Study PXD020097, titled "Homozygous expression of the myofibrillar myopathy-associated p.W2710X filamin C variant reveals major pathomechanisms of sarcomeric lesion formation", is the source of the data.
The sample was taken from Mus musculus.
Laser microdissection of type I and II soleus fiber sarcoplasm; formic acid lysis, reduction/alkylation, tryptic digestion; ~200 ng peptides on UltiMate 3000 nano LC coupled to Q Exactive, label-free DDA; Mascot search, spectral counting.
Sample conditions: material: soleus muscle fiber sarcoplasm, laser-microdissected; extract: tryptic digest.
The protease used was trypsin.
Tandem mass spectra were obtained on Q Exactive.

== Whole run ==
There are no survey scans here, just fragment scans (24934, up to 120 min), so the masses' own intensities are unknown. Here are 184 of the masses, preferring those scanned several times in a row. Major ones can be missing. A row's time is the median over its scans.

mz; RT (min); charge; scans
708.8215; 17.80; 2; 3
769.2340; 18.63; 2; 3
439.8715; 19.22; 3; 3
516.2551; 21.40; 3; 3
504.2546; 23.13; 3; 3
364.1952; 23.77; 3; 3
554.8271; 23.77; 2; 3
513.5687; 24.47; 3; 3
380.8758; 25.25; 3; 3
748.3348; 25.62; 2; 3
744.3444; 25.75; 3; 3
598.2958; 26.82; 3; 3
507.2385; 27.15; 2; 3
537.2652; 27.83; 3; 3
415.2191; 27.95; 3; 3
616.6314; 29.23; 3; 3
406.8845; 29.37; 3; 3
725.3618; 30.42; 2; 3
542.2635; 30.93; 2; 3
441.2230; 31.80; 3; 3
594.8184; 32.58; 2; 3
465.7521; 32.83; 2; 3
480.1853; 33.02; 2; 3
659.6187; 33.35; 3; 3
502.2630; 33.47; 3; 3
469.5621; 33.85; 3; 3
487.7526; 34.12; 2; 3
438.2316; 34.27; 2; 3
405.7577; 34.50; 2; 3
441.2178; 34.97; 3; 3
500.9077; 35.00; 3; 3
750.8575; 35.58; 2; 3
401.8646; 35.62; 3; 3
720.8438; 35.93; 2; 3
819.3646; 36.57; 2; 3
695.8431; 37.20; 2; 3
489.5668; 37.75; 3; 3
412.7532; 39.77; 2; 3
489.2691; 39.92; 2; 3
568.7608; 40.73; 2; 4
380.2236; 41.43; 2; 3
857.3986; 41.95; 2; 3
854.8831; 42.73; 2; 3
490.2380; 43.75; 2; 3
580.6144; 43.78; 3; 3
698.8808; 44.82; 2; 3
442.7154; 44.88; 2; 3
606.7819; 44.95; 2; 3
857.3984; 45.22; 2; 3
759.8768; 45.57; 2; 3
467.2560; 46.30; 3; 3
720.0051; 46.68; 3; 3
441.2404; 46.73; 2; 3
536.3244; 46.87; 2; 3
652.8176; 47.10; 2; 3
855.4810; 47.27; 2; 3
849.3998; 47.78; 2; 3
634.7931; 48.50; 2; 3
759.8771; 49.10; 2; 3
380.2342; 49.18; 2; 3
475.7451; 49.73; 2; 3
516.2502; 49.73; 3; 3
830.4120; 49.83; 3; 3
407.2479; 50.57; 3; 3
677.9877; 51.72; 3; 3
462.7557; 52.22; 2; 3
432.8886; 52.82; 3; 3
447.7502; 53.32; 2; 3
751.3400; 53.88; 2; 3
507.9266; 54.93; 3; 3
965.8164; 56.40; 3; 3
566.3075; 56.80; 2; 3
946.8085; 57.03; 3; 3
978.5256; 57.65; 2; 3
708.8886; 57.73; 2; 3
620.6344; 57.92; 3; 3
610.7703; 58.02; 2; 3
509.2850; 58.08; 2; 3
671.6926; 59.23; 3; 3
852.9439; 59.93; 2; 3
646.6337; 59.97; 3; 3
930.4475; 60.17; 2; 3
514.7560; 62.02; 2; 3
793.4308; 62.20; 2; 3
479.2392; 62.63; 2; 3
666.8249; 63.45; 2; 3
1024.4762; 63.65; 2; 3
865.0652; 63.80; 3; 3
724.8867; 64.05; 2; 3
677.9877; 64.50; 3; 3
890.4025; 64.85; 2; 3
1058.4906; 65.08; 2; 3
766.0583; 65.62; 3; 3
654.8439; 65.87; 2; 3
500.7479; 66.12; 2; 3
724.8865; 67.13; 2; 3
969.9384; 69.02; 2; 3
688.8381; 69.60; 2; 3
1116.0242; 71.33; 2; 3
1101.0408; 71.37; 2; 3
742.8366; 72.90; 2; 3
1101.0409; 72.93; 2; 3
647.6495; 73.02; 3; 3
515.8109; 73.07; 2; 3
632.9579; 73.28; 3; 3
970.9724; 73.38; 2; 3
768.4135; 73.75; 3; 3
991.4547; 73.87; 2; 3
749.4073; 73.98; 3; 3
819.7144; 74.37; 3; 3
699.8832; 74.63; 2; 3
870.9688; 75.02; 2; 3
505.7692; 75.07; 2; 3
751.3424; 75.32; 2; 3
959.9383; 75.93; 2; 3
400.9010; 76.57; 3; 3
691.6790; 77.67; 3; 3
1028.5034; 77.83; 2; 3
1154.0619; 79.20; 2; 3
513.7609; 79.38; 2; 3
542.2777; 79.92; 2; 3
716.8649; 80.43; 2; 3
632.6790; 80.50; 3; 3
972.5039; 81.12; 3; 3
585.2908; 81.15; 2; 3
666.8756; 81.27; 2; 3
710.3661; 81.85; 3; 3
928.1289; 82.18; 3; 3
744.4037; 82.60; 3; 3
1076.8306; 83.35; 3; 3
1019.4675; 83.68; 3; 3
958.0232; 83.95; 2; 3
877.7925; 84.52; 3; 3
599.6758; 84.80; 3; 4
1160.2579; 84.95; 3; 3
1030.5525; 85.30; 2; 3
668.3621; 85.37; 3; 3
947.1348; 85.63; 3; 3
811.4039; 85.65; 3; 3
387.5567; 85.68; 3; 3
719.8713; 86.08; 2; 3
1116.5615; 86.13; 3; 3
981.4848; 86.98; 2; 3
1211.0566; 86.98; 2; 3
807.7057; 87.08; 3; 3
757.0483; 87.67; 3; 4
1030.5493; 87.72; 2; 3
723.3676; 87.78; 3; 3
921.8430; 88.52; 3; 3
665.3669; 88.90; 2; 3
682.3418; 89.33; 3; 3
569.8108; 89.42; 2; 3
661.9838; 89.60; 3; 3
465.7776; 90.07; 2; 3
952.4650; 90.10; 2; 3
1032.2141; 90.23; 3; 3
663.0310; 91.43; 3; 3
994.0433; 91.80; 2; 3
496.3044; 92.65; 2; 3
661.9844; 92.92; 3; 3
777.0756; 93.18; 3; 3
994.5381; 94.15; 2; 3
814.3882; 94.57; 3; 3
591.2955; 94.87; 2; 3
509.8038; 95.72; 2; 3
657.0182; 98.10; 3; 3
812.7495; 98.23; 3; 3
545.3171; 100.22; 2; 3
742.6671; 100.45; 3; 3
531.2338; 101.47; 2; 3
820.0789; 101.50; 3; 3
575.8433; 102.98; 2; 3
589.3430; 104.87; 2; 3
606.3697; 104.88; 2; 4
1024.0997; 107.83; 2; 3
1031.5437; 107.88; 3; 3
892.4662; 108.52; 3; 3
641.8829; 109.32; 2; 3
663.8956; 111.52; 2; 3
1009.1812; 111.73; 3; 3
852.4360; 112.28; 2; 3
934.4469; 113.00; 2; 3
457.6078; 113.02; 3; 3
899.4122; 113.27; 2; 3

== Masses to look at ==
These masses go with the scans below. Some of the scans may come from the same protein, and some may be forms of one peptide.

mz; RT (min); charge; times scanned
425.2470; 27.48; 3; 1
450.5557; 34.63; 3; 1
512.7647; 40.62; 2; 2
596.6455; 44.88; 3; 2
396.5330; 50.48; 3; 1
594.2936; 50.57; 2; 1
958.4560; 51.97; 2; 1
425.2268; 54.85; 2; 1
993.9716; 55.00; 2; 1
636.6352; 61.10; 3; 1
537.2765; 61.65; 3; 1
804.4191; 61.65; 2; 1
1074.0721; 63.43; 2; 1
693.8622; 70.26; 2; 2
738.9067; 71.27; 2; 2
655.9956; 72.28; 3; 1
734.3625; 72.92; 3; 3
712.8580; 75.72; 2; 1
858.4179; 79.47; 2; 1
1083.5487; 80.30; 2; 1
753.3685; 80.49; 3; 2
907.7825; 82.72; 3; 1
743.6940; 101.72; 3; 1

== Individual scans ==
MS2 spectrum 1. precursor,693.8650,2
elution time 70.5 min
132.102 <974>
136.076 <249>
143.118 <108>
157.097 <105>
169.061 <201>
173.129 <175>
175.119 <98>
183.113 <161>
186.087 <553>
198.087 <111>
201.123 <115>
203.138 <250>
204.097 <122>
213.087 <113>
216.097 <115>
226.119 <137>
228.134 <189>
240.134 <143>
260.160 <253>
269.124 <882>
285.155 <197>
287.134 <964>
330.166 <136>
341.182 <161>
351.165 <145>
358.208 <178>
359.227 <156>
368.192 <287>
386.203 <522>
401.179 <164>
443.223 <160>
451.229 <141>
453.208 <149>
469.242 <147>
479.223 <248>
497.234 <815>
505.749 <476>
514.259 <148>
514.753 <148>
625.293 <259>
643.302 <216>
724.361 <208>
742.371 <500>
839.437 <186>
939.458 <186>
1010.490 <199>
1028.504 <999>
Possible peptides:
1. GQTVEQVTNAVGAL | 99%
Protein: Myosin-2 (Myh2, G3UW82)
Labelled peaks:
132.102 <974> "y1"
136.076 <249> "unknown"
143.118 <108> "unknown"
157.097 <105> "internal VG"
169.061 <201> "b2-NH3"
173.129 <175> "internal TV-CO"
175.119 <98> "unknown"
183.113 <161> "internal TV-H2O"
186.087 <553> "b2"
198.087 <111> "internal TN-H2O"
201.123 <115> "internal TV"
203.138 <250> "y2"
204.097 <122> "unknown"
213.087 <113> "unknown"
216.097 <115> "internal TN"
226.119 <137> "unknown"
228.134 <189> "internal QV"
240.134 <143> "unknown"
260.160 <253> "y3"
269.124 <882> "b3-H2O"
285.155 <197> "internal NAV"
287.134 <964> "b3"
330.166 <136> "internal TVE"
341.182 <161> "unknown"
351.165 <145> "unknown"
358.208 <178> "a4"
359.227 <156> "y4"
368.192 <287> "b4-H2O"
386.203 <522> "b4"
401.179 <164> "unknown"
443.223 <160> "internal QVTN"
451.229 <141> "unknown"
453.208 <149> "unknown"
469.242 <147> "unknown"
479.223 <248> "unknown"
497.234 <815> "b5-H2O"
505.749 <476> "unknown"
514.259 <148> "unknown"
514.753 <148> "unknown"
625.293 <259> "b6-H2O"
643.302 <216> "b6"
724.361 <208> "b7-H2O"
742.371 <500> "b7"
839.437 <186> "unknown"
939.458 <186> "b9-H2O"
1010.490 <199> "b10-H2O"
1028.504 <999> "b10"

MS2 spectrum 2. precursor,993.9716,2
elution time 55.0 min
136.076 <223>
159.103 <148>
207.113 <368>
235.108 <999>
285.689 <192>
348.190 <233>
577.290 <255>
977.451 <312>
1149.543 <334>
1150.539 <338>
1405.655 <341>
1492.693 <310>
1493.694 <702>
Possible peptides:
1. AYLFSGAQTAEAEASSGGAAK | 90%
Protein: Myosin-2 (Myh2, G3UW82)
Labelled peaks:
136.076 <223> "Y immonium"
159.103 <148> "unknown"
207.113 <368> "a2"
235.108 <999> "b2"
285.689 <192> "unknown"
348.190 <233> "b3"
577.290 <255> "y7"
977.451 <312> "y11"
1149.543 <334> "y13"
1150.539 <338> "y13 isotope"
1405.655 <341> "y16"
1492.693 <310> "y17"
1493.694 <702> "unknown"

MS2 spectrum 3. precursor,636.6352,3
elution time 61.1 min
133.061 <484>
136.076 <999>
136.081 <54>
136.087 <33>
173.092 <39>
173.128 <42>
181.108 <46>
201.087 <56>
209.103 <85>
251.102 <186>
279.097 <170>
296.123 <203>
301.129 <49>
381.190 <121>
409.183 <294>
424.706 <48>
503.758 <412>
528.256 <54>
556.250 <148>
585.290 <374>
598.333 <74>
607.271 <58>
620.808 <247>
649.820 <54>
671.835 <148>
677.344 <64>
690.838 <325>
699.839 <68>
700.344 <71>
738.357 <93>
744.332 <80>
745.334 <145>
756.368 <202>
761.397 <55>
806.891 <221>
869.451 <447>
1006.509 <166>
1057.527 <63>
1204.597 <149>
Possible peptides:
1. AEAHFSLIHYAGTVDYN | 99%
Protein: Myosin-2 (Myh2, G3UW82)
Labelled peaks:
133.061 <484> "y1"
136.076 <999> "Y immonium"
136.081 <54> "unknown"
136.087 <33> "unknown"
173.092 <39> "a2"
173.128 <42> "unknown"
181.108 <46> "internal AH-CO"
201.087 <56> "b2"
209.103 <85> "internal AH"
251.102 <186> "unknown"
279.097 <170> "y2-NH3"
296.123 <203> "y2"
301.129 <49> "internal HY"
381.190 <121> "a4"
409.183 <294> "b4"
424.706 <48> "unknown"
503.758 <412> "b9++"
528.256 <54> "a5"
556.250 <148> "b5"
585.290 <374> "b10++"
598.333 <74> "unknown"
607.271 <58> "unknown"
620.808 <247> "b11++"
649.820 <54> "unknown"
671.835 <148> "unknown"
677.344 <64> "unknown"
690.838 <325> "b13-H2O++"
699.839 <68> "b13++"
700.344 <71> "b13++ isotope"
738.357 <93> "b7-H2O"
744.332 <80> "unknown"
745.334 <145> "unknown"
756.368 <202> "b7"
761.397 <55> "unknown"
806.891 <221> "b15++"
869.451 <447> "b8"
1006.509 <166> "b9"
1057.527 <63> "unknown"
1204.597 <149> "unknown"

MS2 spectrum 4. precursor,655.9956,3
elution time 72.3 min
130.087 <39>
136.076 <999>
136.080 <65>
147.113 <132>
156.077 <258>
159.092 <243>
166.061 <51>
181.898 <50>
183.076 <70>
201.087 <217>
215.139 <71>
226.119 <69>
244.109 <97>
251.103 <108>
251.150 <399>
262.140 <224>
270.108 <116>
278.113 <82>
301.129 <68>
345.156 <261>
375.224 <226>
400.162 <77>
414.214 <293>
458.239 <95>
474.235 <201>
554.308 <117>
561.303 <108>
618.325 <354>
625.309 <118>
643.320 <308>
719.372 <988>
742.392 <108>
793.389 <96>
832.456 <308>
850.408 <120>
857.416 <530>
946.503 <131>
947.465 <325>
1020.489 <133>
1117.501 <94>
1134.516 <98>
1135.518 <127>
Possible peptides:
1. IHYAGTVDYNITGWLDK | 99%
Protein: Myosin-2 (Myh2, G3UW82)
Labelled peaks:
130.087 <39> "y1-NH3"
136.076 <999> "Y immonium"
136.080 <65> "unknown"
147.113 <132> "y1"
156.077 <258> "unknown"
159.092 <243> "W immonium"
166.061 <51> "unknown"
181.898 <50> "unknown"
183.076 <70> "unknown"
201.087 <217> "unknown"
215.139 <71> "internal IT"
226.119 <69> "unknown"
244.109 <97> "internal GW"
251.103 <108> "unknown"
251.150 <399> "b2"
262.140 <224> "y2"
270.108 <116> "unknown"
278.113 <82> "internal YN"
301.129 <68> "internal HY"
345.156 <261> "internal TGW"
375.224 <226> "y3"
400.162 <77> "unknown"
414.214 <293> "b3"
458.239 <95> "internal ITGW"
474.235 <201> "unknown"
554.308 <117> "unknown"
561.303 <108> "y4"
618.325 <354> "y5"
625.309 <118> "b6-H2O"
643.320 <308> "b6"
719.372 <988> "y6"
742.392 <108> "b7"
793.389 <96> "unknown"
832.456 <308> "y7"
850.408 <120> "unknown"
857.416 <530> "b8"
946.503 <131> "y8"
947.465 <325> "unknown"
1020.489 <133> "b9"
1117.501 <94> "b10-NH3"
1134.516 <98> "b10"
1135.518 <127> "b10 isotope"

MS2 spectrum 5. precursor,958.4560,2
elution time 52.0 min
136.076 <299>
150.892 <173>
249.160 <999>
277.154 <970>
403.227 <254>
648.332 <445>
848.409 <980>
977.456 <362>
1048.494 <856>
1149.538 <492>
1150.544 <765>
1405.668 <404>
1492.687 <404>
Relative to scan 2, the neutral mass is about 71.03 Da lighter. Shared peaks include scan 2's y11, y13, y16 and y17. Shifted by that mass: scan 2's b3 to 277.154 (b2 here).
Possible peptides:
1. YLFSGAQTAEAEASSGGAAK | 90%
Protein: Myosin-2 (Myh2, G3UW82)
Labelled peaks:
136.076 <299> "Y immonium"
150.892 <173> "unknown"
249.160 <999> "a2"
277.154 <970> "b2"
403.227 <254> "y5"
648.332 <445> "y8"
848.409 <980> "y10"
977.456 <362> "y11"
1048.494 <856> "y12"
1149.538 <492> "y13"
1150.544 <765> "unknown"
1405.668 <404> "y16"
1492.687 <404> "y17"

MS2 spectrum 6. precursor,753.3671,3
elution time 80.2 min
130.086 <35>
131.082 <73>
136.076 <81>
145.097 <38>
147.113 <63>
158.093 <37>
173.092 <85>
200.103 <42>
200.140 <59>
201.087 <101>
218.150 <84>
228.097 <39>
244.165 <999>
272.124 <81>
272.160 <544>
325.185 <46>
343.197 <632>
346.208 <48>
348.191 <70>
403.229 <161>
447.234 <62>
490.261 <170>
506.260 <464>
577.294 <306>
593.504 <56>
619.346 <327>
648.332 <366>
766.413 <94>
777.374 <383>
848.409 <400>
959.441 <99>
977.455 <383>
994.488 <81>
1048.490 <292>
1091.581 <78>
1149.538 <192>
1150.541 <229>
Compared with scan 2, this peptide measures about 271.15 Da heavier. The peaks in common include scan 2's y7, y11 and y13. Moved by the same mass: scan 2's b2 to 506.260 (b4 here), b3 to 619.346 (b5 here).
Possible peptides:
1. (+57.02)-TLAYLFSGAQTAEAEASSGGAAK | 70%
Protein: Myosin-2 (Myh2, G3UW82), if the peptide is right
Labelled peaks:
130.086 <35> "y1-NH3"
131.082 <73> "a1"
136.076 <81> "Y immonium"
145.097 <38> "y3++"
147.113 <63> "y1"
158.093 <37> "unknown"
173.092 <85> "internal TA"
200.103 <42> "internal AQ"
200.140 <59> "y2-H2O"
201.087 <101> "internal AE"
218.150 <84> "y2"
228.097 <39> "unknown"
244.165 <999> "a2"
272.124 <81> "internal AEA"
272.160 <544> "b2"
325.185 <46> "b3-H2O"
343.197 <632> "b3"
346.208 <48> "y4"
348.191 <70> "internal LAY"
403.229 <161> "y5"
447.234 <62> "unknown"
490.261 <170> "y6"
506.260 <464> "b4"
577.294 <306> "y7"
593.504 <56> "unknown"
619.346 <327> "b5"
648.332 <366> "y8"
766.413 <94> "b6"
777.374 <383> "y9"
848.409 <400> "y10"
959.441 <99> "y11-H2O"
977.455 <383> "y11"
994.488 <81> "unknown"
1048.490 <292> "y12"
1091.581 <78> "unknown"
1149.538 <192> "y13"
1150.541 <229> "y13 isotope"

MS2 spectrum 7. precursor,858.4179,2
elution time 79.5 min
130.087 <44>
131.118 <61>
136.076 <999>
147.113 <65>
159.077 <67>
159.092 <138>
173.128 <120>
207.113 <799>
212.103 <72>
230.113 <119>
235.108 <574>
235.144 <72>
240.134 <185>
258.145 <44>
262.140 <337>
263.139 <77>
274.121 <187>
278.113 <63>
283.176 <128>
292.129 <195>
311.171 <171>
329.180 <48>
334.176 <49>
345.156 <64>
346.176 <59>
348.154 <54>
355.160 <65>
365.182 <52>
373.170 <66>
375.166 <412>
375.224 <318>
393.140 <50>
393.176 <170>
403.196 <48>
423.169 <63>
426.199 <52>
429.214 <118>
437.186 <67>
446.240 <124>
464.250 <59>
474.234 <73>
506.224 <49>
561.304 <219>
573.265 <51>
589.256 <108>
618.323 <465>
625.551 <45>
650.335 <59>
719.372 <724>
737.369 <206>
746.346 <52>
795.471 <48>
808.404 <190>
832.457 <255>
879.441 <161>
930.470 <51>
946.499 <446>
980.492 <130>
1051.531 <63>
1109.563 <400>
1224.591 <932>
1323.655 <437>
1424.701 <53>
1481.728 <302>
Relative to scan 4, the neutral mass is about 250.14 Da lighter. The peaks in common include scan 4's y1, y2, y3, y4, y5, y6, y7 and y8. Shifted by that mass: scan 4's b6 to 393.176 (b4 here).
Possible peptides:
1. YAGTVDYNITGWLDK | 99%
Protein: Myosin-2 (Myh2, G3UW82) (or a close relative)
Labelled peaks:
130.087 <44> "y1-NH3"
131.118 <61> "unknown"
136.076 <999> "Y immonium"
147.113 <65> "y1"
159.077 <67> "internal GT"
159.092 <138> "W immonium"
173.128 <120> "unknown"
207.113 <799> "a2"
212.103 <72> "internal AGT-H2O"
230.113 <119> "internal AGT"
235.108 <574> "b2"
235.144 <72> "unknown"
240.134 <185> "internal GTV-H2O"
258.145 <44> "internal GTV"
262.140 <337> "y2"
263.139 <77> "unknown"
274.121 <187> "b3-H2O"
278.113 <63> "internal YN"
283.176 <128> "unknown"
292.129 <195> "b3"
311.171 <171> "internal NIT-H2O"
329.180 <48> "internal NIT"
334.176 <49> "unknown"
345.156 <64> "internal TGW"
346.176 <59> "unknown"
348.154 <54> "unknown"
355.160 <65> "unknown"
365.182 <52> "a4"
373.170 <66> "internal GTVD"
375.166 <412> "b4-H2O"
375.224 <318> "y3"
393.140 <50> "internal DYN"
393.176 <170> "b4"
403.196 <48> "unknown"
423.169 <63> "unknown"
426.199 <52> "unknown"
429.214 <118> "unknown"
437.186 <67> "unknown"
446.240 <124> "unknown"
464.250 <59> "unknown"
474.234 <73> "b5-H2O"
506.224 <49> "internal DYNI"
561.304 <219> "y4"
573.265 <51> "unknown"
589.256 <108> "b6-H2O"
618.323 <465> "y5"
625.551 <45> "unknown"
650.335 <59> "unknown"
719.372 <724> "y6"
737.369 <206> "unknown"
746.346 <52> "unknown"
795.471 <48> "unknown"
808.404 <190> "unknown"
832.457 <255> "y7"
879.441 <161> "unknown"
930.470 <51> "unknown"
946.499 <446> "y8"
980.492 <130> "unknown"
1051.531 <63> "unknown"
1109.563 <400> "y9"
1224.591 <932> "y10"
1323.655 <437> "y11"
1424.701 <53> "y12"
1481.728 <302> "y13"

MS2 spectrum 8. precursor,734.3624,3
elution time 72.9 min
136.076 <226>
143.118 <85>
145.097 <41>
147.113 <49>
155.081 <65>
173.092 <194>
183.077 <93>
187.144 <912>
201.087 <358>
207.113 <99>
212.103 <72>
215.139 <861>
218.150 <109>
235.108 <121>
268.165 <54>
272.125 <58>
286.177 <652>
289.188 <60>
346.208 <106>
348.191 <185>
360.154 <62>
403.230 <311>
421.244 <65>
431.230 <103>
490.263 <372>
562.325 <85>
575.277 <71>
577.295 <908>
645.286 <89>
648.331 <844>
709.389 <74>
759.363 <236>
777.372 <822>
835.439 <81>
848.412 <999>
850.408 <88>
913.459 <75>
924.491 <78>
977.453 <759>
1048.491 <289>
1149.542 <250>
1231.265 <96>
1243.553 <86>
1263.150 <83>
Relative to scan 2, the neutral mass is about 214.14 Da heavier. Recurring here: that scan's y7, y11 and y13. Shifted by that mass: that scan's b3 to 562.325 (b5 here).
Possible peptides:
1. TLAYLFSGAQTAEAEASSGGAAK | 99%
Protein: Myosin-2 (Myh2, G3UW82)
Labelled peaks:
136.076 <226> "Y immonium"
143.118 <85> "unknown"
145.097 <41> "y3++"
147.113 <49> "y1"
155.081 <65> "internal TA-H2O"
173.092 <194> "internal TA"
183.077 <93> "internal AE-H2O"
187.144 <912> "a2"
201.087 <358> "internal AE"
207.113 <99> "internal AY-CO"
212.103 <72> "unknown"
215.139 <861> "b2"
218.150 <109> "y2"
235.108 <121> "internal AY"
268.165 <54> "b3-H2O"
272.125 <58> "internal AEA"
286.177 <652> "b3"
289.188 <60> "y3"
346.208 <106> "y4"
348.191 <185> "internal LAY"
360.154 <62> "unknown"
403.230 <311> "y5"
421.244 <65> "unknown"
431.230 <103> "b4-H2O"
490.263 <372> "y6"
562.325 <85> "b5"
575.277 <71> "y13++"
577.295 <908> "y7"
645.286 <89> "unknown"
648.331 <844> "y8"
709.389 <74> "b6"
759.363 <236> "y9-H2O"
777.372 <822> "y9"
835.439 <81> "b8-H2O"
848.412 <999> "y10"
850.408 <88> "unknown"
913.459 <75> "unknown"
924.491 <78> "b9"
977.453 <759> "y11"
1048.491 <289> "y12"
1149.542 <250> "y13"
1231.265 <96> "unknown"
1243.553 <86> "unknown"
1263.150 <83> "unknown"

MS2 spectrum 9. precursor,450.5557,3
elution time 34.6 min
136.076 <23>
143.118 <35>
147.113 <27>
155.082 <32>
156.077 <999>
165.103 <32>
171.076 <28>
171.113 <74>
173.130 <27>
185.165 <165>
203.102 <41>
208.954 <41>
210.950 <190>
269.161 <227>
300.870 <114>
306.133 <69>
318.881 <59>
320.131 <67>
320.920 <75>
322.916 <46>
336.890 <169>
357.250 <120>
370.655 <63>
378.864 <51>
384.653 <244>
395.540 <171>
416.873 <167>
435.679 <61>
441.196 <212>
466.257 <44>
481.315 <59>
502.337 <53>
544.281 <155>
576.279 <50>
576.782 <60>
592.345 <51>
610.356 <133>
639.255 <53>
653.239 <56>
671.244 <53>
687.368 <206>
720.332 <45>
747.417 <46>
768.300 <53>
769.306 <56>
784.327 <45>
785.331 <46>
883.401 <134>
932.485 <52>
Possible peptides:
1. TPGAM(+15.99)EHELVLH | 80%
2. TP(+15.99)GAMEHELVLH | 15%
The doubt is over which residue is modified.
Protein: Myosin-2 (Myh2, G3UW82) (or a close relative)
Labelled peaks, assuming the first:
136.076 <23> "unknown"
143.118 <35> "unknown"
147.113 <27> "unknown"
155.082 <32> "unknown"
156.077 <999> "y1"
165.103 <32> "unknown"
171.076 <28> "unknown"
171.113 <74> "a2"
173.130 <27> "unknown"
185.165 <165> "unknown"
203.102 <41> "unknown"
208.954 <41> "unknown"
210.950 <190> "unknown"
269.161 <227> "y2"
300.870 <114> "unknown"
306.133 <69> "unknown"
318.881 <59> "unknown"
320.131 <67> "unknown"
320.920 <75> "unknown"
322.916 <46> "unknown"
336.890 <169> "unknown"
357.250 <120> "unknown"
370.655 <63> "b7++"
378.864 <51> "unknown"
384.653 <244> "unknown"
395.540 <171> "unknown"
416.873 <167> "y11+++"
435.679 <61> "unknown"
441.196 <212> "unknown"
466.257 <44> "unknown"
481.315 <59> "y4"
502.337 <53> "unknown"
544.281 <155> "y10-CH4SO++"
576.279 <50> "y10++"
576.782 <60> "y10++ isotope"
592.345 <51> "y5-H2O"
610.356 <133> "y5"
639.255 <53> "internal PGAM(+15.99)EH"
653.239 <56> "unknown"
671.244 <53> "unknown"
687.368 <206> "unknown"
720.332 <45> "unknown"
747.417 <46> "y6"
768.300 <53> "unknown"
769.306 <56> "unknown"
784.327 <45> "unknown"
785.331 <46> "unknown"
883.401 <134> "unknown"
932.485 <52> "unknown"

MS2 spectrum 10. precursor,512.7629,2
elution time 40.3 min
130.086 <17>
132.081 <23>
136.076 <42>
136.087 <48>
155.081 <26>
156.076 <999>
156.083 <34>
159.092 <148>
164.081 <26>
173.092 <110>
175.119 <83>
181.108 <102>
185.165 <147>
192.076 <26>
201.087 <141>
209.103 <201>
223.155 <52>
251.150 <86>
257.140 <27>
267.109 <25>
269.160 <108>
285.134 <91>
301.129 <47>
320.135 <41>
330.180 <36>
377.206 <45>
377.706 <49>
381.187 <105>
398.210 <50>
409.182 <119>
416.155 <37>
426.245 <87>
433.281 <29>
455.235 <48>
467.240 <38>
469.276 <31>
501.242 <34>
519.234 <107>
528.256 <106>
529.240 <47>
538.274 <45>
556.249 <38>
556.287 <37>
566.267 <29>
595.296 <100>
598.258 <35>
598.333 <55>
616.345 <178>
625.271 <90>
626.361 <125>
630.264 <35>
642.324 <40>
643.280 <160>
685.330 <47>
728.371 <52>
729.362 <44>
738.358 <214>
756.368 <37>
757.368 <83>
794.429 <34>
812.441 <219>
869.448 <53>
Against scan 3, this peptide measures about 883.37 Da lighter. Shared peaks include scan 3's b2, b4, b5, b7 and b8.
Possible peptides:
1. AEAHFSLIH | 99%
Protein: Myosin-2 (Myh2, G3UW82)
Labelled peaks:
130.086 <17> "unknown"
132.081 <23> "unknown"
136.076 <42> "unknown"
136.087 <48> "unknown"
155.081 <26> "unknown"
156.076 <999> "y1"
156.083 <34> "unknown"
159.092 <148> "unknown"
164.081 <26> "unknown"
173.092 <110> "a2"
175.119 <83> "unknown"
181.108 <102> "internal AH-CO"
185.165 <147> "unknown"
192.076 <26> "unknown"
201.087 <141> "b2"
209.103 <201> "internal AH"
223.155 <52> "unknown"
251.150 <86> "y2-H2O"
257.140 <27> "internal HF-CO"
267.109 <25> "unknown"
269.160 <108> "y2"
285.134 <91> "internal HF"
301.129 <47> "unknown"
320.135 <41> "unknown"
330.180 <36> "unknown"
377.206 <45> "y6++"
377.706 <49> "unknown"
381.187 <105> "a4"
398.210 <50> "unknown"
409.182 <119> "b4"
416.155 <37> "unknown"
426.245 <87> "unknown"
433.281 <29> "unknown"
455.235 <48> "unknown"
467.240 <38> "unknown"
469.276 <31> "y4"
501.242 <34> "unknown"
519.234 <107> "unknown"
528.256 <106> "a5"
529.240 <47> "unknown"
538.274 <45> "unknown"
556.249 <38> "b5"
556.287 <37> "unknown"
566.267 <29> "unknown"
595.296 <100> "unknown"
598.258 <35> "unknown"
598.333 <55> "y5-H2O"
616.345 <178> "y5"
625.271 <90> "b6-H2O"
626.361 <125> "unknown"
630.264 <35> "unknown"
642.324 <40> "unknown"
643.280 <160> "b6"
685.330 <47> "unknown"
728.371 <52> "a7"
729.362 <44> "unknown"
738.358 <214> "b7-H2O"
756.368 <37> "b7"
757.368 <83> "unknown"
794.429 <34> "unknown"
812.441 <219> "unknown"
869.448 <53> "b8"

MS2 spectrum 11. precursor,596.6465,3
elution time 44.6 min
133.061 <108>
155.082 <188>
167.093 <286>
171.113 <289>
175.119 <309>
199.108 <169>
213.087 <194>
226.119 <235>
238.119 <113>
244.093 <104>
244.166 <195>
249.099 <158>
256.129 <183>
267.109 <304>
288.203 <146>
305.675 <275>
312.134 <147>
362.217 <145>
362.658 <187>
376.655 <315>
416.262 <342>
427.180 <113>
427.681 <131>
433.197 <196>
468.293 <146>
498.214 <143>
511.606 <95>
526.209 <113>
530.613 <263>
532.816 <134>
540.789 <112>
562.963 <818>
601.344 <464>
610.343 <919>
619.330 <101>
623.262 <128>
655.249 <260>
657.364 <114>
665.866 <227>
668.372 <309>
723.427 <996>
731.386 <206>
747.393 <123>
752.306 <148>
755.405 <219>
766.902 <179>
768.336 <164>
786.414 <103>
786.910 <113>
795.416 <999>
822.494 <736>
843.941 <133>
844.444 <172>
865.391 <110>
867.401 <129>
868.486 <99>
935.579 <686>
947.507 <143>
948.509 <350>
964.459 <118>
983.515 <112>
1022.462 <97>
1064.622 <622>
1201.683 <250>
Possible peptides:
1. TPGAMEHELVLH(+57.02)QLR | 90%
Protein: Myosin-2 (Myh2, G3UW82) (or a close relative)
Labelled peaks:
133.061 <108> "unknown"
155.082 <188> "internal PG"
167.093 <286> "unknown"
171.113 <289> "a2"
175.119 <309> "y1"
199.108 <169> "b2"
213.087 <194> "unknown"
226.119 <235> "internal PGA"
238.119 <113> "b3-H2O"
244.093 <104> "unknown"
244.166 <195> "unknown"
249.099 <158> "internal EH-H2O"
256.129 <183> "b3"
267.109 <304> "internal EH"
288.203 <146> "y2"
305.675 <275> "y4++"
312.134 <147> "unknown"
362.217 <145> "y5++"
362.658 <187> "b7++"
376.655 <315> "unknown"
416.262 <342> "y3"
427.180 <113> "b8++"
427.681 <131> "unknown"
433.197 <196> "unknown"
468.293 <146> "y7++"
498.214 <143> "unknown"
511.606 <95> "y12+++"
526.209 <113> "unknown"
530.613 <263> "y13+++"
532.816 <134> "y8++"
540.789 <112> "unknown"
562.963 <818> "y14+++"
601.344 <464> "y9++"
610.343 <919> "y4"
619.330 <101> "unknown"
623.262 <128> "internal PGAMEH"
655.249 <260> "unknown"
657.364 <114> "unknown"
665.866 <227> "y10++"
668.372 <309> "unknown"
723.427 <996> "y5"
731.386 <206> "y11++"
747.393 <123> "unknown"
752.306 <148> "unknown"
755.405 <219> "unknown"
766.902 <179> "y12++"
768.336 <164> "unknown"
786.414 <103> "y13-H2O++"
786.910 <113> "y13-H2O++ isotope"
795.416 <999> "y13++"
822.494 <736> "y6"
843.941 <133> "y14++"
844.444 <172> "y14++ isotope"
865.391 <110> "unknown"
867.401 <129> "unknown"
868.486 <99> "unknown"
935.579 <686> "y7"
947.507 <143> "unknown"
948.509 <350> "unknown"
964.459 <118> "unknown"
983.515 <112> "unknown"
1022.462 <97> "unknown"
1064.622 <622> "y8"
1201.683 <250> "y9"

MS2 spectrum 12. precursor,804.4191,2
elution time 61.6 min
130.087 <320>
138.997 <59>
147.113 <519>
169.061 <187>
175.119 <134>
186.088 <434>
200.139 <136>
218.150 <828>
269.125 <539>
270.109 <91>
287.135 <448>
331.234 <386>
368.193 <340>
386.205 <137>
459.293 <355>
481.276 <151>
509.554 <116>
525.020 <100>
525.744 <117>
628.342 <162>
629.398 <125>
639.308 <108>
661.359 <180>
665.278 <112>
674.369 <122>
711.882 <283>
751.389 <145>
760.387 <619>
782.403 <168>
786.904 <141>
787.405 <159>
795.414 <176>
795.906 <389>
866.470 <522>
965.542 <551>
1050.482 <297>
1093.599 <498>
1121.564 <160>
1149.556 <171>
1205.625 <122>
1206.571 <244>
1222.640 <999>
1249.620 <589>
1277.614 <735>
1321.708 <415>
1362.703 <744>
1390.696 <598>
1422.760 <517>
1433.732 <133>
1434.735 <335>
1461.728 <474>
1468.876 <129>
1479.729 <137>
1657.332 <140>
Possible peptides: not identified

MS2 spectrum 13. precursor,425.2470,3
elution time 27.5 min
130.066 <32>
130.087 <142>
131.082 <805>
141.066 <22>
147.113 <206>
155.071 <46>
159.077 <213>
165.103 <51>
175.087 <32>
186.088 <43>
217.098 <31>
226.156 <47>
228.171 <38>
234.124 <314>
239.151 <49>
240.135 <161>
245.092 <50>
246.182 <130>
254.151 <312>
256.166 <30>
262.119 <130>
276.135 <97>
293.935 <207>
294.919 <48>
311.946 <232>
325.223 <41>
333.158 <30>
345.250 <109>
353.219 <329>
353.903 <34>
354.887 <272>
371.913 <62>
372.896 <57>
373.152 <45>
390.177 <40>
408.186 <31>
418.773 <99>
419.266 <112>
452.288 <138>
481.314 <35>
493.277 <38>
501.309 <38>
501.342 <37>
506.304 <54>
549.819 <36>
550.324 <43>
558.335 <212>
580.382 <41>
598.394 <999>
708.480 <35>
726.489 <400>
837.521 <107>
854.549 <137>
Possible peptides:
1. SANFQKPK(+27.99)VVK | 90%
Protein: Myosin-2 (Myh2, G3UW82)
Labelled peaks:
130.066 <32> "unknown"
130.087 <142> "y1-NH3"
131.082 <805> "a2"
141.066 <22> "b2-H2O"
147.113 <206> "y1"
155.071 <46> "unknown"
159.077 <213> "b2"
165.103 <51> "unknown"
175.087 <32> "unknown"
186.088 <43> "internal AN"
217.098 <31> "unknown"
226.156 <47> "internal KP"
228.171 <38> "y2-H2O"
234.124 <314> "internal NF-CO"
239.151 <49> "unknown"
240.135 <161> "unknown"
245.092 <50> "unknown"
246.182 <130> "y2"
254.151 <312> "internal PK(+27.99)"
256.166 <30> "internal K(+27.99)V"
262.119 <130> "internal NF"
276.135 <97> "internal FQ"
293.935 <207> "unknown"
294.919 <48> "unknown"
311.946 <232> "unknown"
325.223 <41> "unknown"
333.158 <30> "internal ANF"
345.250 <109> "y3"
353.219 <329> "internal PK(+27.99)V"
353.903 <34> "unknown"
354.887 <272> "unknown"
371.913 <62> "unknown"
372.896 <57> "unknown"
373.152 <45> "unknown"
390.177 <40> "internal NFQ"
408.186 <31> "unknown"
418.773 <99> "unknown"
419.266 <112> "y7-NH3++"
452.288 <138> "internal PK(+27.99)VV"
481.314 <35> "internal KPK(+27.99)V"
493.277 <38> "unknown"
501.309 <38> "y8++"
501.342 <37> "y4"
506.304 <54> "unknown"
549.819 <36> "y9-NH3++"
550.324 <43> "y9-NH3++ isotope"
558.335 <212> "y9++"
580.382 <41> "unknown"
598.394 <999> "y5"
708.480 <35> "unknown"
726.489 <400> "y6"
837.521 <107> "y7-NH3"
854.549 <137> "y7"

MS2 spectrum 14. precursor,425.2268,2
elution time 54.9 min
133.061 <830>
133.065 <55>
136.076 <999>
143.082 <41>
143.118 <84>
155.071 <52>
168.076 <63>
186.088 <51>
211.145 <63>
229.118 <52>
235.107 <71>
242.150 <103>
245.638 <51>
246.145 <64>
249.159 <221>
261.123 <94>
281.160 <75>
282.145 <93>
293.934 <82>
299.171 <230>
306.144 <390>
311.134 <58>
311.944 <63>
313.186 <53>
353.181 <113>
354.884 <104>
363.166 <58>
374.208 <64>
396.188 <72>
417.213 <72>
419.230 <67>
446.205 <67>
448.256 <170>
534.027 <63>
Possible peptides:
1. AAYLQGLN | 95%
Protein: Myosin-2 (Myh2, G3UW82)
Labelled peaks:
133.061 <830> "y1"
133.065 <55> "unknown"
136.076 <999> "Y immonium"
143.082 <41> "b2"
143.118 <84> "unknown"
155.071 <52> "unknown"
168.076 <63> "unknown"
186.088 <51> "internal QG"
211.145 <63> "unknown"
229.118 <52> "y2-NH3"
235.107 <71> "internal AY"
242.150 <103> "internal LQ"
245.638 <51> "unknown"
246.145 <64> "y2"
249.159 <221> "unknown"
261.123 <94> "unknown"
281.160 <75> "unknown"
282.145 <93> "unknown"
293.934 <82> "unknown"
299.171 <230> "internal LQG"
306.144 <390> "b3"
311.134 <58> "unknown"
311.944 <63> "unknown"
313.186 <53> "unknown"
353.181 <113> "unknown"
354.884 <104> "unknown"
363.166 <58> "unknown"
374.208 <64> "unknown"
396.188 <72> "unknown"
417.213 <72> "unknown"
419.230 <67> "b4"
446.205 <67> "unknown"
448.256 <170> "unknown"
534.027 <63> "unknown"

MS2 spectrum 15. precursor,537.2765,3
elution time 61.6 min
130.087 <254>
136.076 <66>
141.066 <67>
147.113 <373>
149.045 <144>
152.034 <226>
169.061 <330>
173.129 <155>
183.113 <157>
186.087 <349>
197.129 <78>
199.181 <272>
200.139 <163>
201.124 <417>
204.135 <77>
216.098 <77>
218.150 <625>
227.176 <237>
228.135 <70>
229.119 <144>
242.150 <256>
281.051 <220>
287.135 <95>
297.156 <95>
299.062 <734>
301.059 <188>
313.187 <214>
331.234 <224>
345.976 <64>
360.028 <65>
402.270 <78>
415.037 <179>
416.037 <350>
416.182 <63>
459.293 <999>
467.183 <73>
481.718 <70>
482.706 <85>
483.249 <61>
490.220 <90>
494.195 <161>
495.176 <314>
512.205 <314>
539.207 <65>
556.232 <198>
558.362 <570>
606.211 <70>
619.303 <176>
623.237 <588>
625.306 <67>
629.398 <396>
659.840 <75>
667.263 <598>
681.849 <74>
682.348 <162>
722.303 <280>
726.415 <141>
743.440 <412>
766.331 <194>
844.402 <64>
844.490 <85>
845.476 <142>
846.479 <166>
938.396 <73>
Possible peptides:
1. GQTVEQVTNAVGALAK with an aluminium ion in place of three protons (+23.958 Da) (unlocalised) | 90%
Protein: Myosin-2 (Myh2, G3UW82)
Labelled peaks:
130.087 <254> "y1-NH3"
136.076 <66> "unknown"
141.066 <67> "unknown"
147.113 <373> "y1"
149.045 <144> "unknown"
152.034 <226> "unknown"
169.061 <330> "b2-NH3"
173.129 <155> "unknown"
183.113 <157> "unknown"
186.087 <349> "b2"
197.129 <78> "unknown"
199.181 <272> "unknown"
200.139 <163> "y2-H2O"
201.124 <417> "y2-NH3"
204.135 <77> "unknown"
216.098 <77> "internal TN"
218.150 <625> "y2"
227.176 <237> "unknown"
228.135 <70> "internal QV"
229.119 <144> "unknown"
242.150 <256> "internal GAL"
281.051 <220> "unknown"
287.135 <95> "b3"
297.156 <95> "unknown"
299.062 <734> "unknown"
301.059 <188> "unknown"
313.187 <214> "internal GALA"
331.234 <224> "y3"
345.976 <64> "unknown"
360.028 <65> "unknown"
402.270 <78> "y4"
415.037 <179> "unknown"
416.037 <350> "unknown"
416.182 <63> "unknown"
459.293 <999> "y5"
467.183 <73> "unknown"
481.718 <70> "unknown"
482.706 <85> "unknown"
483.249 <61> "unknown"
490.220 <90> "unknown"
494.195 <161> "unknown"
495.176 <314> "unknown"
512.205 <314> "unknown"
539.207 <65> "b5"
556.232 <198> "unknown"
558.362 <570> "y6"
606.211 <70> "unknown"
619.303 <176> "unknown"
623.237 <588> "unknown"
625.306 <67> "unknown"
629.398 <396> "y7"
659.840 <75> "unknown"
667.263 <598> "b6"
681.849 <74> "unknown"
682.348 <162> "unknown"
722.303 <280> "unknown"
726.415 <141> "y8-NH3"
743.440 <412> "y8"
766.331 <194> "b7"
844.402 <64> "unknown"
844.490 <85> "y9"
845.476 <142> "unknown"
846.479 <166> "unknown"
938.396 <73> "unknown"

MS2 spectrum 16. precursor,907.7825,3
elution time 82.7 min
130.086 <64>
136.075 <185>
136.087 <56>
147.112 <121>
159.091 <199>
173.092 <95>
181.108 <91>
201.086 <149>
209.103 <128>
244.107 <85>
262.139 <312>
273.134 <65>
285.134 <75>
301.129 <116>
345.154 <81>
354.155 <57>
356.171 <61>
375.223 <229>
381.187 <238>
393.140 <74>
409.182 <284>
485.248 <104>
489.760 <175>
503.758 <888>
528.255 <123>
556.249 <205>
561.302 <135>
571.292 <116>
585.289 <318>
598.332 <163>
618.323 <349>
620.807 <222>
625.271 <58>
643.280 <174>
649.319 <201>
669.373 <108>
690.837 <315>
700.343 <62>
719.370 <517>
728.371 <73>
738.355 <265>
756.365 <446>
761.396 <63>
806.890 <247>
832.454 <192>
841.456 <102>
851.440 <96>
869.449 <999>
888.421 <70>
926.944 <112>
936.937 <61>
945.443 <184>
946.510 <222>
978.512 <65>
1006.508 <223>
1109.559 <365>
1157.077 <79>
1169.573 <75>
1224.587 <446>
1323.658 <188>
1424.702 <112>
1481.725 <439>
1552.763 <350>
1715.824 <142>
Relative to scan 4, the neutral mass is about 755.36 Da heavier. The peaks in common include scan 4's y1, y2, y3, y4, y5, y6 and y7. Moved by the same mass: that scan's b2 to 1006.508 (b9 here), b3 to 1169.573 (b10 here).
Possible peptides:
1. AEAHFSLIHYAGTVDYNITGWLDK | 99%
Protein: Myosin-2 (Myh2, G3UW82)
Labelled peaks:
130.086 <64> "y1-NH3"
136.075 <185> "Y immonium"
136.087 <56> "unknown"
147.112 <121> "y1"
159.091 <199> "W immonium"
173.092 <95> "a2"
181.108 <91> "internal AH-CO"
201.086 <149> "b2"
209.103 <128> "internal AH"
244.107 <85> "internal GW"
262.139 <312> "y2"
273.134 <65> "internal HY-CO"
285.134 <75> "internal HF"
301.129 <116> "internal HY"
345.154 <81> "internal TGW"
354.155 <57> "unknown"
356.171 <61> "internal AHF"
375.223 <229> "y3"
381.187 <238> "a4"
393.140 <74> "internal DYN"
409.182 <284> "b4"
485.248 <104> "internal HFSL"
489.760 <175> "unknown"
503.758 <888> "b9++"
528.255 <123> "a5"
556.249 <205> "b5"
561.302 <135> "y4"
571.292 <116> "unknown"
585.289 <318> "b10++"
598.332 <163> "unknown"
618.323 <349> "y5"
620.807 <222> "b11++"
625.271 <58> "b6-H2O"
643.280 <174> "b6"
649.319 <201> "b12++"
669.373 <108> "unknown"
690.837 <315> "b13-H2O++"
700.343 <62> "unknown"
719.370 <517> "y6"
728.371 <73> "a7"
738.355 <265> "b7-H2O"
756.365 <446> "b7"
761.396 <63> "unknown"
806.890 <247> "b15++"
832.454 <192> "y7"
841.456 <102> "a8"
851.440 <96> "b8-H2O"
869.449 <999> "b8"
888.421 <70> "b16++"
926.944 <112> "y16++"
936.937 <61> "b17-NH3++"
945.443 <184> "b17++"
946.510 <222> "unknown"
978.512 <65> "a9"
1006.508 <223> "b9"
1109.559 <365> "y9"
1157.077 <79> "y20++"
1169.573 <75> "b10"
1224.587 <446> "y10"
1323.658 <188> "y11"
1424.702 <112> "y12"
1481.725 <439> "y13"
1552.763 <350> "y14"
1715.824 <142> "y15"

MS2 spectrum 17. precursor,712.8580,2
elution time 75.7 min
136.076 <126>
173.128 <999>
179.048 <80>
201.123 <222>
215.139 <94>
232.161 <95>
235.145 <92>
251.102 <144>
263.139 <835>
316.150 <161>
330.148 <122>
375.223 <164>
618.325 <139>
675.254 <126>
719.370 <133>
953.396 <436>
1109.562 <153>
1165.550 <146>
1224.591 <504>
Compared with scan 7, the neutral mass is about 291.12 Da lighter. The peaks in common include that scan's y3, y5, y6, y9 and y10.
Possible peptides:
1. TVDYNITGWLDK | 90%
Protein: Myosin-2 (Myh2, G3UW82) (or a close relative)
Labelled peaks:
136.076 <126> "Y immonium"
173.128 <999> "a2"
179.048 <80> "unknown"
201.123 <222> "b2"
215.139 <94> "internal IT"
232.161 <95> "unknown"
235.145 <92> "unknown"
251.102 <144> "unknown"
263.139 <835> "unknown"
316.150 <161> "b3"
330.148 <122> "unknown"
375.223 <164> "y3"
618.325 <139> "y5"
675.254 <126> "unknown"
719.370 <133> "y6"
953.396 <436> "unknown"
1109.562 <153> "y9"
1165.550 <146> "unknown"
1224.591 <504> "y10"

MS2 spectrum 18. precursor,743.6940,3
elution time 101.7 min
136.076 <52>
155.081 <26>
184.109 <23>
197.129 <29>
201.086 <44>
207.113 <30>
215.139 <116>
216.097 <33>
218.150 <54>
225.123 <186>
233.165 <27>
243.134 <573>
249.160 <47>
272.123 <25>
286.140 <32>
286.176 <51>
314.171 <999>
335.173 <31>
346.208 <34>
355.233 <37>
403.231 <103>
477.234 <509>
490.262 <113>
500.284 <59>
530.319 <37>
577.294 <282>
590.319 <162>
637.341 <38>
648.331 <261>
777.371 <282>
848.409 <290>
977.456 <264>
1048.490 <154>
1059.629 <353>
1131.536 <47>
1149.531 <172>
Relative to scan 8, this peptide measures about 27.99 Da heavier. Shared peaks include that scan's y6, y7, y8, y9, y10, y11, y12 and y13. Moved by the same mass: that scan's b2 to 243.134, b3 to 314.171, b5 to 590.319.
Possible peptides:
1. (+27.99)-TLAYLFSGAQTAEAEASSGGAAK | 90%
Protein: Myosin-2 (Myh2, G3UW82)
Labelled peaks:
136.076 <52> "Y immonium"
155.081 <26> "unknown"
184.109 <23> "unknown"
197.129 <29> "unknown"
201.086 <44> "internal AE"
207.113 <30> "unknown"
215.139 <116> "a2"
216.097 <33> "internal SGA"
218.150 <54> "y2"
225.123 <186> "b2-H2O"
233.165 <27> "unknown"
243.134 <573> "b2"
249.160 <47> "unknown"
272.123 <25> "internal AEA"
286.140 <32> "unknown"
286.176 <51> "a3"
314.171 <999> "b3"
335.173 <31> "unknown"
346.208 <34> "y4"
355.233 <37> "unknown"
403.231 <103> "y5"
477.234 <509> "b4"
490.262 <113> "y6"
500.284 <59> "unknown"
530.319 <37> "unknown"
577.294 <282> "y7"
590.319 <162> "b5"
637.341 <38> "unknown"
648.331 <261> "y8"
777.371 <282> "y9"
848.409 <290> "y10"
977.456 <264> "y11"
1048.490 <154> "y12"
1059.629 <353> "unknown"
1131.536 <47> "y13-H2O"
1149.531 <172> "y13"

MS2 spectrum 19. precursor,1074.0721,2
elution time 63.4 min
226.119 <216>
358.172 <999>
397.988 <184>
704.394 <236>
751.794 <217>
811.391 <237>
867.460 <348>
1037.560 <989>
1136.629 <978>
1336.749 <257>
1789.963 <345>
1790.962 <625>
Possible peptides:
1. NKDPLNETVVGLYQK(+27.99)SSVK | 35%
Protein: Myosin-2 (Myh2, G3UW82), if the peptide is right
Labelled peaks:
226.119 <216> "b2-NH3"
358.172 <999> "b3"
397.988 <184> "unknown"
704.394 <236> "y6"
751.794 <217> "unknown"
811.391 <237> "b7"
867.460 <348> "y7"
1037.560 <989> "y9"
1136.629 <978> "y10"
1336.749 <257> "y12"
1789.963 <345> "y16"
1790.962 <625> "y16 isotope"

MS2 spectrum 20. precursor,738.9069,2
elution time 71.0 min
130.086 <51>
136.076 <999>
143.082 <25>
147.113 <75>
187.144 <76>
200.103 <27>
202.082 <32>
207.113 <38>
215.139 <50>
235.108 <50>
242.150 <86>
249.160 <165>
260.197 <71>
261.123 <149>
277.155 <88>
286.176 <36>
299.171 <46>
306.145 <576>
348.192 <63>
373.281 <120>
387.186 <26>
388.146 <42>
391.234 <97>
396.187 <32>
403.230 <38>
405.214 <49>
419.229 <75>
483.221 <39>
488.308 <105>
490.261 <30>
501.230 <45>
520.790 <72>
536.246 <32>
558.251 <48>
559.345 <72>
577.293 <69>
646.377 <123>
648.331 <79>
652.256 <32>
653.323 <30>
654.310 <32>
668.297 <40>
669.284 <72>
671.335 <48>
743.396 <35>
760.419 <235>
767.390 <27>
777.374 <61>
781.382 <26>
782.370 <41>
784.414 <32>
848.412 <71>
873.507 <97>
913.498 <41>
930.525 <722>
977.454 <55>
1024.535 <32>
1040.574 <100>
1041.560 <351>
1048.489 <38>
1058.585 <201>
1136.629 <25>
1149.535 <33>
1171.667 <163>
Relative to scan 14, the neutral mass is about 627.36 Da heavier. The peaks in common include scan 14's b2, b3 and b4. Shifted by that mass: scan 14's y1 to 760.419 (y7 here), y2 to 873.507 (y8 here).
Possible peptides:
1. AAYLQGLNSADLLK | 99%
Protein: Myosin-2 (Myh2, G3UW82)
Labelled peaks:
130.086 <51> "y1-NH3"
136.076 <999> "Y immonium"
143.082 <25> "b2"
147.113 <75> "y1"
187.144 <76> "unknown"
200.103 <27> "unknown"
202.082 <32> "internal NS"
207.113 <38> "internal AY-CO"
215.139 <50> "unknown"
235.108 <50> "internal AY"
242.150 <86> "internal LQ"
249.160 <165> "internal YL-CO"
260.197 <71> "y2"
261.123 <149> "unknown"
277.155 <88> "internal YL"
286.176 <36> "unknown"
299.171 <46> "internal LQG"
306.145 <576> "b3"
348.192 <63> "internal AYL"
373.281 <120> "y3"
387.186 <26> "internal SADL"
388.146 <42> "internal NSAD"
391.234 <97> "a4"
396.187 <32> "unknown"
403.230 <38> "unknown"
405.214 <49> "internal YLQ"
419.229 <75> "b4"
483.221 <39> "unknown"
488.308 <105> "y4"
490.261 <30> "unknown"
501.230 <45> "unknown"
520.790 <72> "y10-H2O++"
536.246 <32> "unknown"
558.251 <48> "unknown"
559.345 <72> "y5"
577.293 <69> "unknown"
646.377 <123> "y6"
648.331 <79> "unknown"
652.256 <32> "unknown"
653.323 <30> "unknown"
654.310 <32> "unknown"
668.297 <40> "unknown"
669.284 <72> "unknown"
671.335 <48> "unknown"
743.396 <35> "y7-NH3"
760.419 <235> "y7"
767.390 <27> "unknown"
777.374 <61> "unknown"
781.382 <26> "unknown"
782.370 <41> "unknown"
784.414 <32> "unknown"
848.412 <71> "unknown"
873.507 <97> "y8"
913.498 <41> "y9-NH3"
930.525 <722> "y9"
977.454 <55> "unknown"
1024.535 <32> "unknown"
1040.574 <100> "y10-H2O"
1041.560 <351> "y10-NH3"
1048.489 <38> "unknown"
1058.585 <201> "y10"
1136.629 <25> "unknown"
1149.535 <33> "unknown"
1171.667 <163> "y11"

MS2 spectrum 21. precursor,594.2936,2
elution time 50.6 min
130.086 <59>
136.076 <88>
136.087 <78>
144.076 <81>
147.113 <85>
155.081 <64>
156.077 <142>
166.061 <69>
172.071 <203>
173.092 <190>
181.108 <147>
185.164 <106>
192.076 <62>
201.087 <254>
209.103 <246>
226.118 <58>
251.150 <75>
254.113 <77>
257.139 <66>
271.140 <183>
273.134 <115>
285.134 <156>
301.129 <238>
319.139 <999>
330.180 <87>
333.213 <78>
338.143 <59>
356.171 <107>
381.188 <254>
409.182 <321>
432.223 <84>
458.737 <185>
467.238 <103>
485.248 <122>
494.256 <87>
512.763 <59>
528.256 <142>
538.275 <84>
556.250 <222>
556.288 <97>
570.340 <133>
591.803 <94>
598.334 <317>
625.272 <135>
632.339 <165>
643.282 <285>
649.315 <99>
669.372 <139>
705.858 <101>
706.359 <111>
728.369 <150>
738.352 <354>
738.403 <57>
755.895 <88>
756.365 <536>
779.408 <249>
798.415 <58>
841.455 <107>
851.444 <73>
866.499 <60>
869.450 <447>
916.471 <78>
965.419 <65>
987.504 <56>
Against scan 10, the neutral mass is about 163.06 Da heavier. The peaks in common include that scan's b2, b4, b5, b6, b7 and b8. Shifted by that mass, divided by the ion's charge: scan 10's y1 to 319.139 (y2 here), y2 to 432.223 (y3 here), y4 to 632.339 (y5 here), y5 to 779.408 (y6 here), y6++ to 458.737 (y7++ here).
Possible peptides:
1. AEAHFSLIHY | 99%
Protein: Myosin-2 (Myh2, G3UW82)
Labelled peaks:
130.086 <59> "unknown"
136.076 <88> "Y immonium"
136.087 <78> "unknown"
144.076 <81> "unknown"
147.113 <85> "unknown"
155.081 <64> "unknown"
156.077 <142> "unknown"
166.061 <69> "unknown"
172.071 <203> "unknown"
173.092 <190> "a2"
181.108 <147> "internal AH-CO"
185.164 <106> "unknown"
192.076 <62> "unknown"
201.087 <254> "b2"
209.103 <246> "internal AH"
226.118 <58> "unknown"
251.150 <75> "internal IH"
254.113 <77> "b3-H2O"
257.139 <66> "internal HF-CO"
271.140 <183> "unknown"
273.134 <115> "unknown"
285.134 <156> "internal HF"
301.129 <238> "y2-H2O"
319.139 <999> "y2"
330.180 <87> "unknown"
333.213 <78> "unknown"
338.143 <59> "internal EAH"
356.171 <107> "internal AHF"
381.188 <254> "a4"
409.182 <321> "b4"
432.223 <84> "y3"
458.737 <185> "y7++"
467.238 <103> "unknown"
485.248 <122> "y8-H2O++"
494.256 <87> "y8++"
512.763 <59> "unknown"
528.256 <142> "a5"
538.275 <84> "unknown"
556.250 <222> "b5"
556.288 <97> "unknown"
570.340 <133> "unknown"
591.803 <94> "unknown"
598.334 <317> "unknown"
625.272 <135> "b6-H2O"
632.339 <165> "y5"
643.282 <285> "b6"
649.315 <99> "unknown"
669.372 <139> "unknown"
705.858 <101> "unknown"
706.359 <111> "unknown"
728.369 <150> "a7"
738.352 <354> "b7-H2O"
738.403 <57> "unknown"
755.895 <88> "unknown"
756.365 <536> "b7"
779.408 <249> "y6"
798.415 <58> "unknown"
841.455 <107> "a8"
851.444 <73> "b8-H2O"
866.499 <60> "unknown"
869.450 <447> "b8"
916.471 <78> "y7"
965.419 <65> "unknown"
987.504 <56> "y8"

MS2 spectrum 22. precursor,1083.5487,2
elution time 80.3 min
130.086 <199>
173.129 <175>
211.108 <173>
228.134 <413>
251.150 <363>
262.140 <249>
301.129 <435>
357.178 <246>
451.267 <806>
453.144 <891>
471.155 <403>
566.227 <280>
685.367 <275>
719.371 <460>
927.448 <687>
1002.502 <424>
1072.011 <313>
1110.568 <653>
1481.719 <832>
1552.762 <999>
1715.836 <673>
Against scan 4, this peptide measures about 200.12 Da heavier. The peaks in common include scan 4's y2 and y6. Moved by the same mass: that scan's b2 to 451.267 (b4 here).
Possible peptides:
1. SLIHYAGTVDYNITGWLDK | 90%
Protein: Myosin-2 (Myh2, G3UW82)
Labelled peaks:
130.086 <199> "y1-NH3"
173.129 <175> "a2"
211.108 <173> "unknown"
228.134 <413> "internal NI"
251.150 <363> "internal IH"
262.140 <249> "y2"
301.129 <435> "internal HY"
357.178 <246> "unknown"
451.267 <806> "b4"
453.144 <891> "unknown"
471.155 <403> "unknown"
566.227 <280> "unknown"
685.367 <275> "b6"
719.371 <460> "y6"
927.448 <687> "unknown"
1002.502 <424> "unknown"
1072.011 <313> "unknown"
1110.568 <653> "unknown"
1481.719 <832> "y13"
1552.762 <999> "y14"
1715.836 <673> "y15"

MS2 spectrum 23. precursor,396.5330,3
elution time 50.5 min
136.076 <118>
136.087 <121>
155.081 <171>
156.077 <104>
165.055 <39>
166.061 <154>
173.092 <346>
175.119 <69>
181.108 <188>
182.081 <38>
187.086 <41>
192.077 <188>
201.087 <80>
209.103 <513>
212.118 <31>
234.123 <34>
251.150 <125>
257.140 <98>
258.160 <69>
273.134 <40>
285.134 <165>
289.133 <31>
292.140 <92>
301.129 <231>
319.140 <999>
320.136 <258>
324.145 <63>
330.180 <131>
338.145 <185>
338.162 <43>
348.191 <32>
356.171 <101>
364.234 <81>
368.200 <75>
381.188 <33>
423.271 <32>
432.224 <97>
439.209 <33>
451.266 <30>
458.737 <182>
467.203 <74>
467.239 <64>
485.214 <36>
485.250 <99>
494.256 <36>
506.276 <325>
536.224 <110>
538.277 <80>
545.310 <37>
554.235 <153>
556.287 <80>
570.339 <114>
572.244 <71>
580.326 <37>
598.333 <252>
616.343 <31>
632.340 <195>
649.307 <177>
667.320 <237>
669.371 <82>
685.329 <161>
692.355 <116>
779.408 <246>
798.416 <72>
Same neutral mass as scan 21, in a different charge state and at about the same time. Shared peaks include that scan's b2, y2, y3, y5, y6, y7++ and y8++.
Possible peptides:
1. AEAHFSLIHY | 99%
Protein: Myosin-2 (Myh2, G3UW82)
Labelled peaks:
136.076 <118> "Y immonium"
136.087 <121> "unknown"
155.081 <171> "unknown"
156.077 <104> "unknown"
165.055 <39> "unknown"
166.061 <154> "unknown"
173.092 <346> "a2"
175.119 <69> "unknown"
181.108 <188> "unknown"
182.081 <38> "y1"
187.086 <41> "unknown"
192.077 <188> "unknown"
201.087 <80> "b2"
209.103 <513> "unknown"
212.118 <31> "unknown"
234.123 <34> "unknown"
251.150 <125> "unknown"
257.140 <98> "unknown"
258.160 <69> "unknown"
273.134 <40> "unknown"
285.134 <165> "unknown"
289.133 <31> "unknown"
292.140 <92> "unknown"
301.129 <231> "y2-H2O"
319.140 <999> "y2"
320.136 <258> "internal EAH-H2O"
324.145 <63> "unknown"
330.180 <131> "internal FSL-H2O"
338.145 <185> "internal EAH"
338.162 <43> "unknown"
348.191 <32> "internal FSL"
356.171 <101> "internal AHF"
364.234 <81> "internal LIH"
368.200 <75> "unknown"
381.188 <33> "unknown"
423.271 <32> "unknown"
432.224 <97> "y3"
439.209 <33> "unknown"
451.266 <30> "internal SLIH"
458.737 <182> "y7++"
467.203 <74> "unknown"
467.239 <64> "unknown"
485.214 <36> "internal EAHF"
485.250 <99> "y8-H2O++"
494.256 <36> "y8++"
506.276 <325> "unknown"
536.224 <110> "unknown"
538.277 <80> "unknown"
545.310 <37> "y4"
554.235 <153> "unknown"
556.287 <80> "unknown"
570.339 <114> "unknown"
572.244 <71> "unknown"
580.326 <37> "unknown"
598.333 <252> "unknown"
616.343 <31> "unknown"
632.340 <195> "y5"
649.307 <177> "unknown"
667.320 <237> "unknown"
669.371 <82> "unknown"
685.329 <161> "unknown"
692.355 <116> "unknown"
779.408 <246> "y6"
798.416 <72> "unknown"

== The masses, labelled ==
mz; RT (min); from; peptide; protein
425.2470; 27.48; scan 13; SANFQKPK(+27.99)VVK; Myh2
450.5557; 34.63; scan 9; TPGAM(+15.99)EHELVLH (site uncertain); Myh2 (or a close relative)
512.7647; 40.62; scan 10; AEAHFSLIH; Myh2
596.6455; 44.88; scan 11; TPGAMEHELVLH(+57.02)QLR; Myh2 (or a close relative)
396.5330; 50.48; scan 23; AEAHFSLIHY; Myh2
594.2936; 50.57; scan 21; AEAHFSLIHY; Myh2
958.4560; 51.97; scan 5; YLFSGAQTAEAEASSGGAAK; Myh2
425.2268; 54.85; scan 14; AAYLQGLN; Myh2
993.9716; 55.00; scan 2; AYLFSGAQTAEAEASSGGAAK; Myh2
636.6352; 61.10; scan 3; AEAHFSLIHYAGTVDYN; Myh2
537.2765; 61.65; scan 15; GQTVEQVTNAVGALAK with an aluminium ion in place of three protons (+23.958 Da) (unlocalised); Myh2
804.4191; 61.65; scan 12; no label; -
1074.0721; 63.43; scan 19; NKDPLNETVVGLYQK(+27.99)SSVK (only a guess); Myh2, if the peptide is right
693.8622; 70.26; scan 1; GQTVEQVTNAVGAL; Myh2
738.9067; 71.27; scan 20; AAYLQGLNSADLLK; Myh2
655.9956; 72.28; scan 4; IHYAGTVDYNITGWLDK; Myh2
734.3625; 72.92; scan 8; TLAYLFSGAQTAEAEASSGGAAK; Myh2
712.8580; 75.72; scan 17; TVDYNITGWLDK; Myh2 (or a close relative)
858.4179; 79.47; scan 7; YAGTVDYNITGWLDK; Myh2 (or a close relative)
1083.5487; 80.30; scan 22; SLIHYAGTVDYNITGWLDK; Myh2
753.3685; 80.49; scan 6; (+57.02)-TLAYLFSGAQTAEAEASSGGAAK (uncertain); Myh2, if the peptide is right
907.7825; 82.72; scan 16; AEAHFSLIHYAGTVDYNITGWLDK; Myh2
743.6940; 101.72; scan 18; (+27.99)-TLAYLFSGAQTAEAEASSGGAAK; Myh2

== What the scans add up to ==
- Scans 1, 2, 3, 4, 5, 7, 8, 9, 10, 11, 13, 14, 15, 16, 17, 18, 20, 21, 22 and 23: 18 peptides of Myosin-2 (Myh2, G3UW82). These scans cover residues 387-400, 417-432, 563-573, 576-599, 619-641 and 687-701 of its 1942 residues. 4 of the peptides could also come from a close relative. Scans 6 and 19 may belong here too.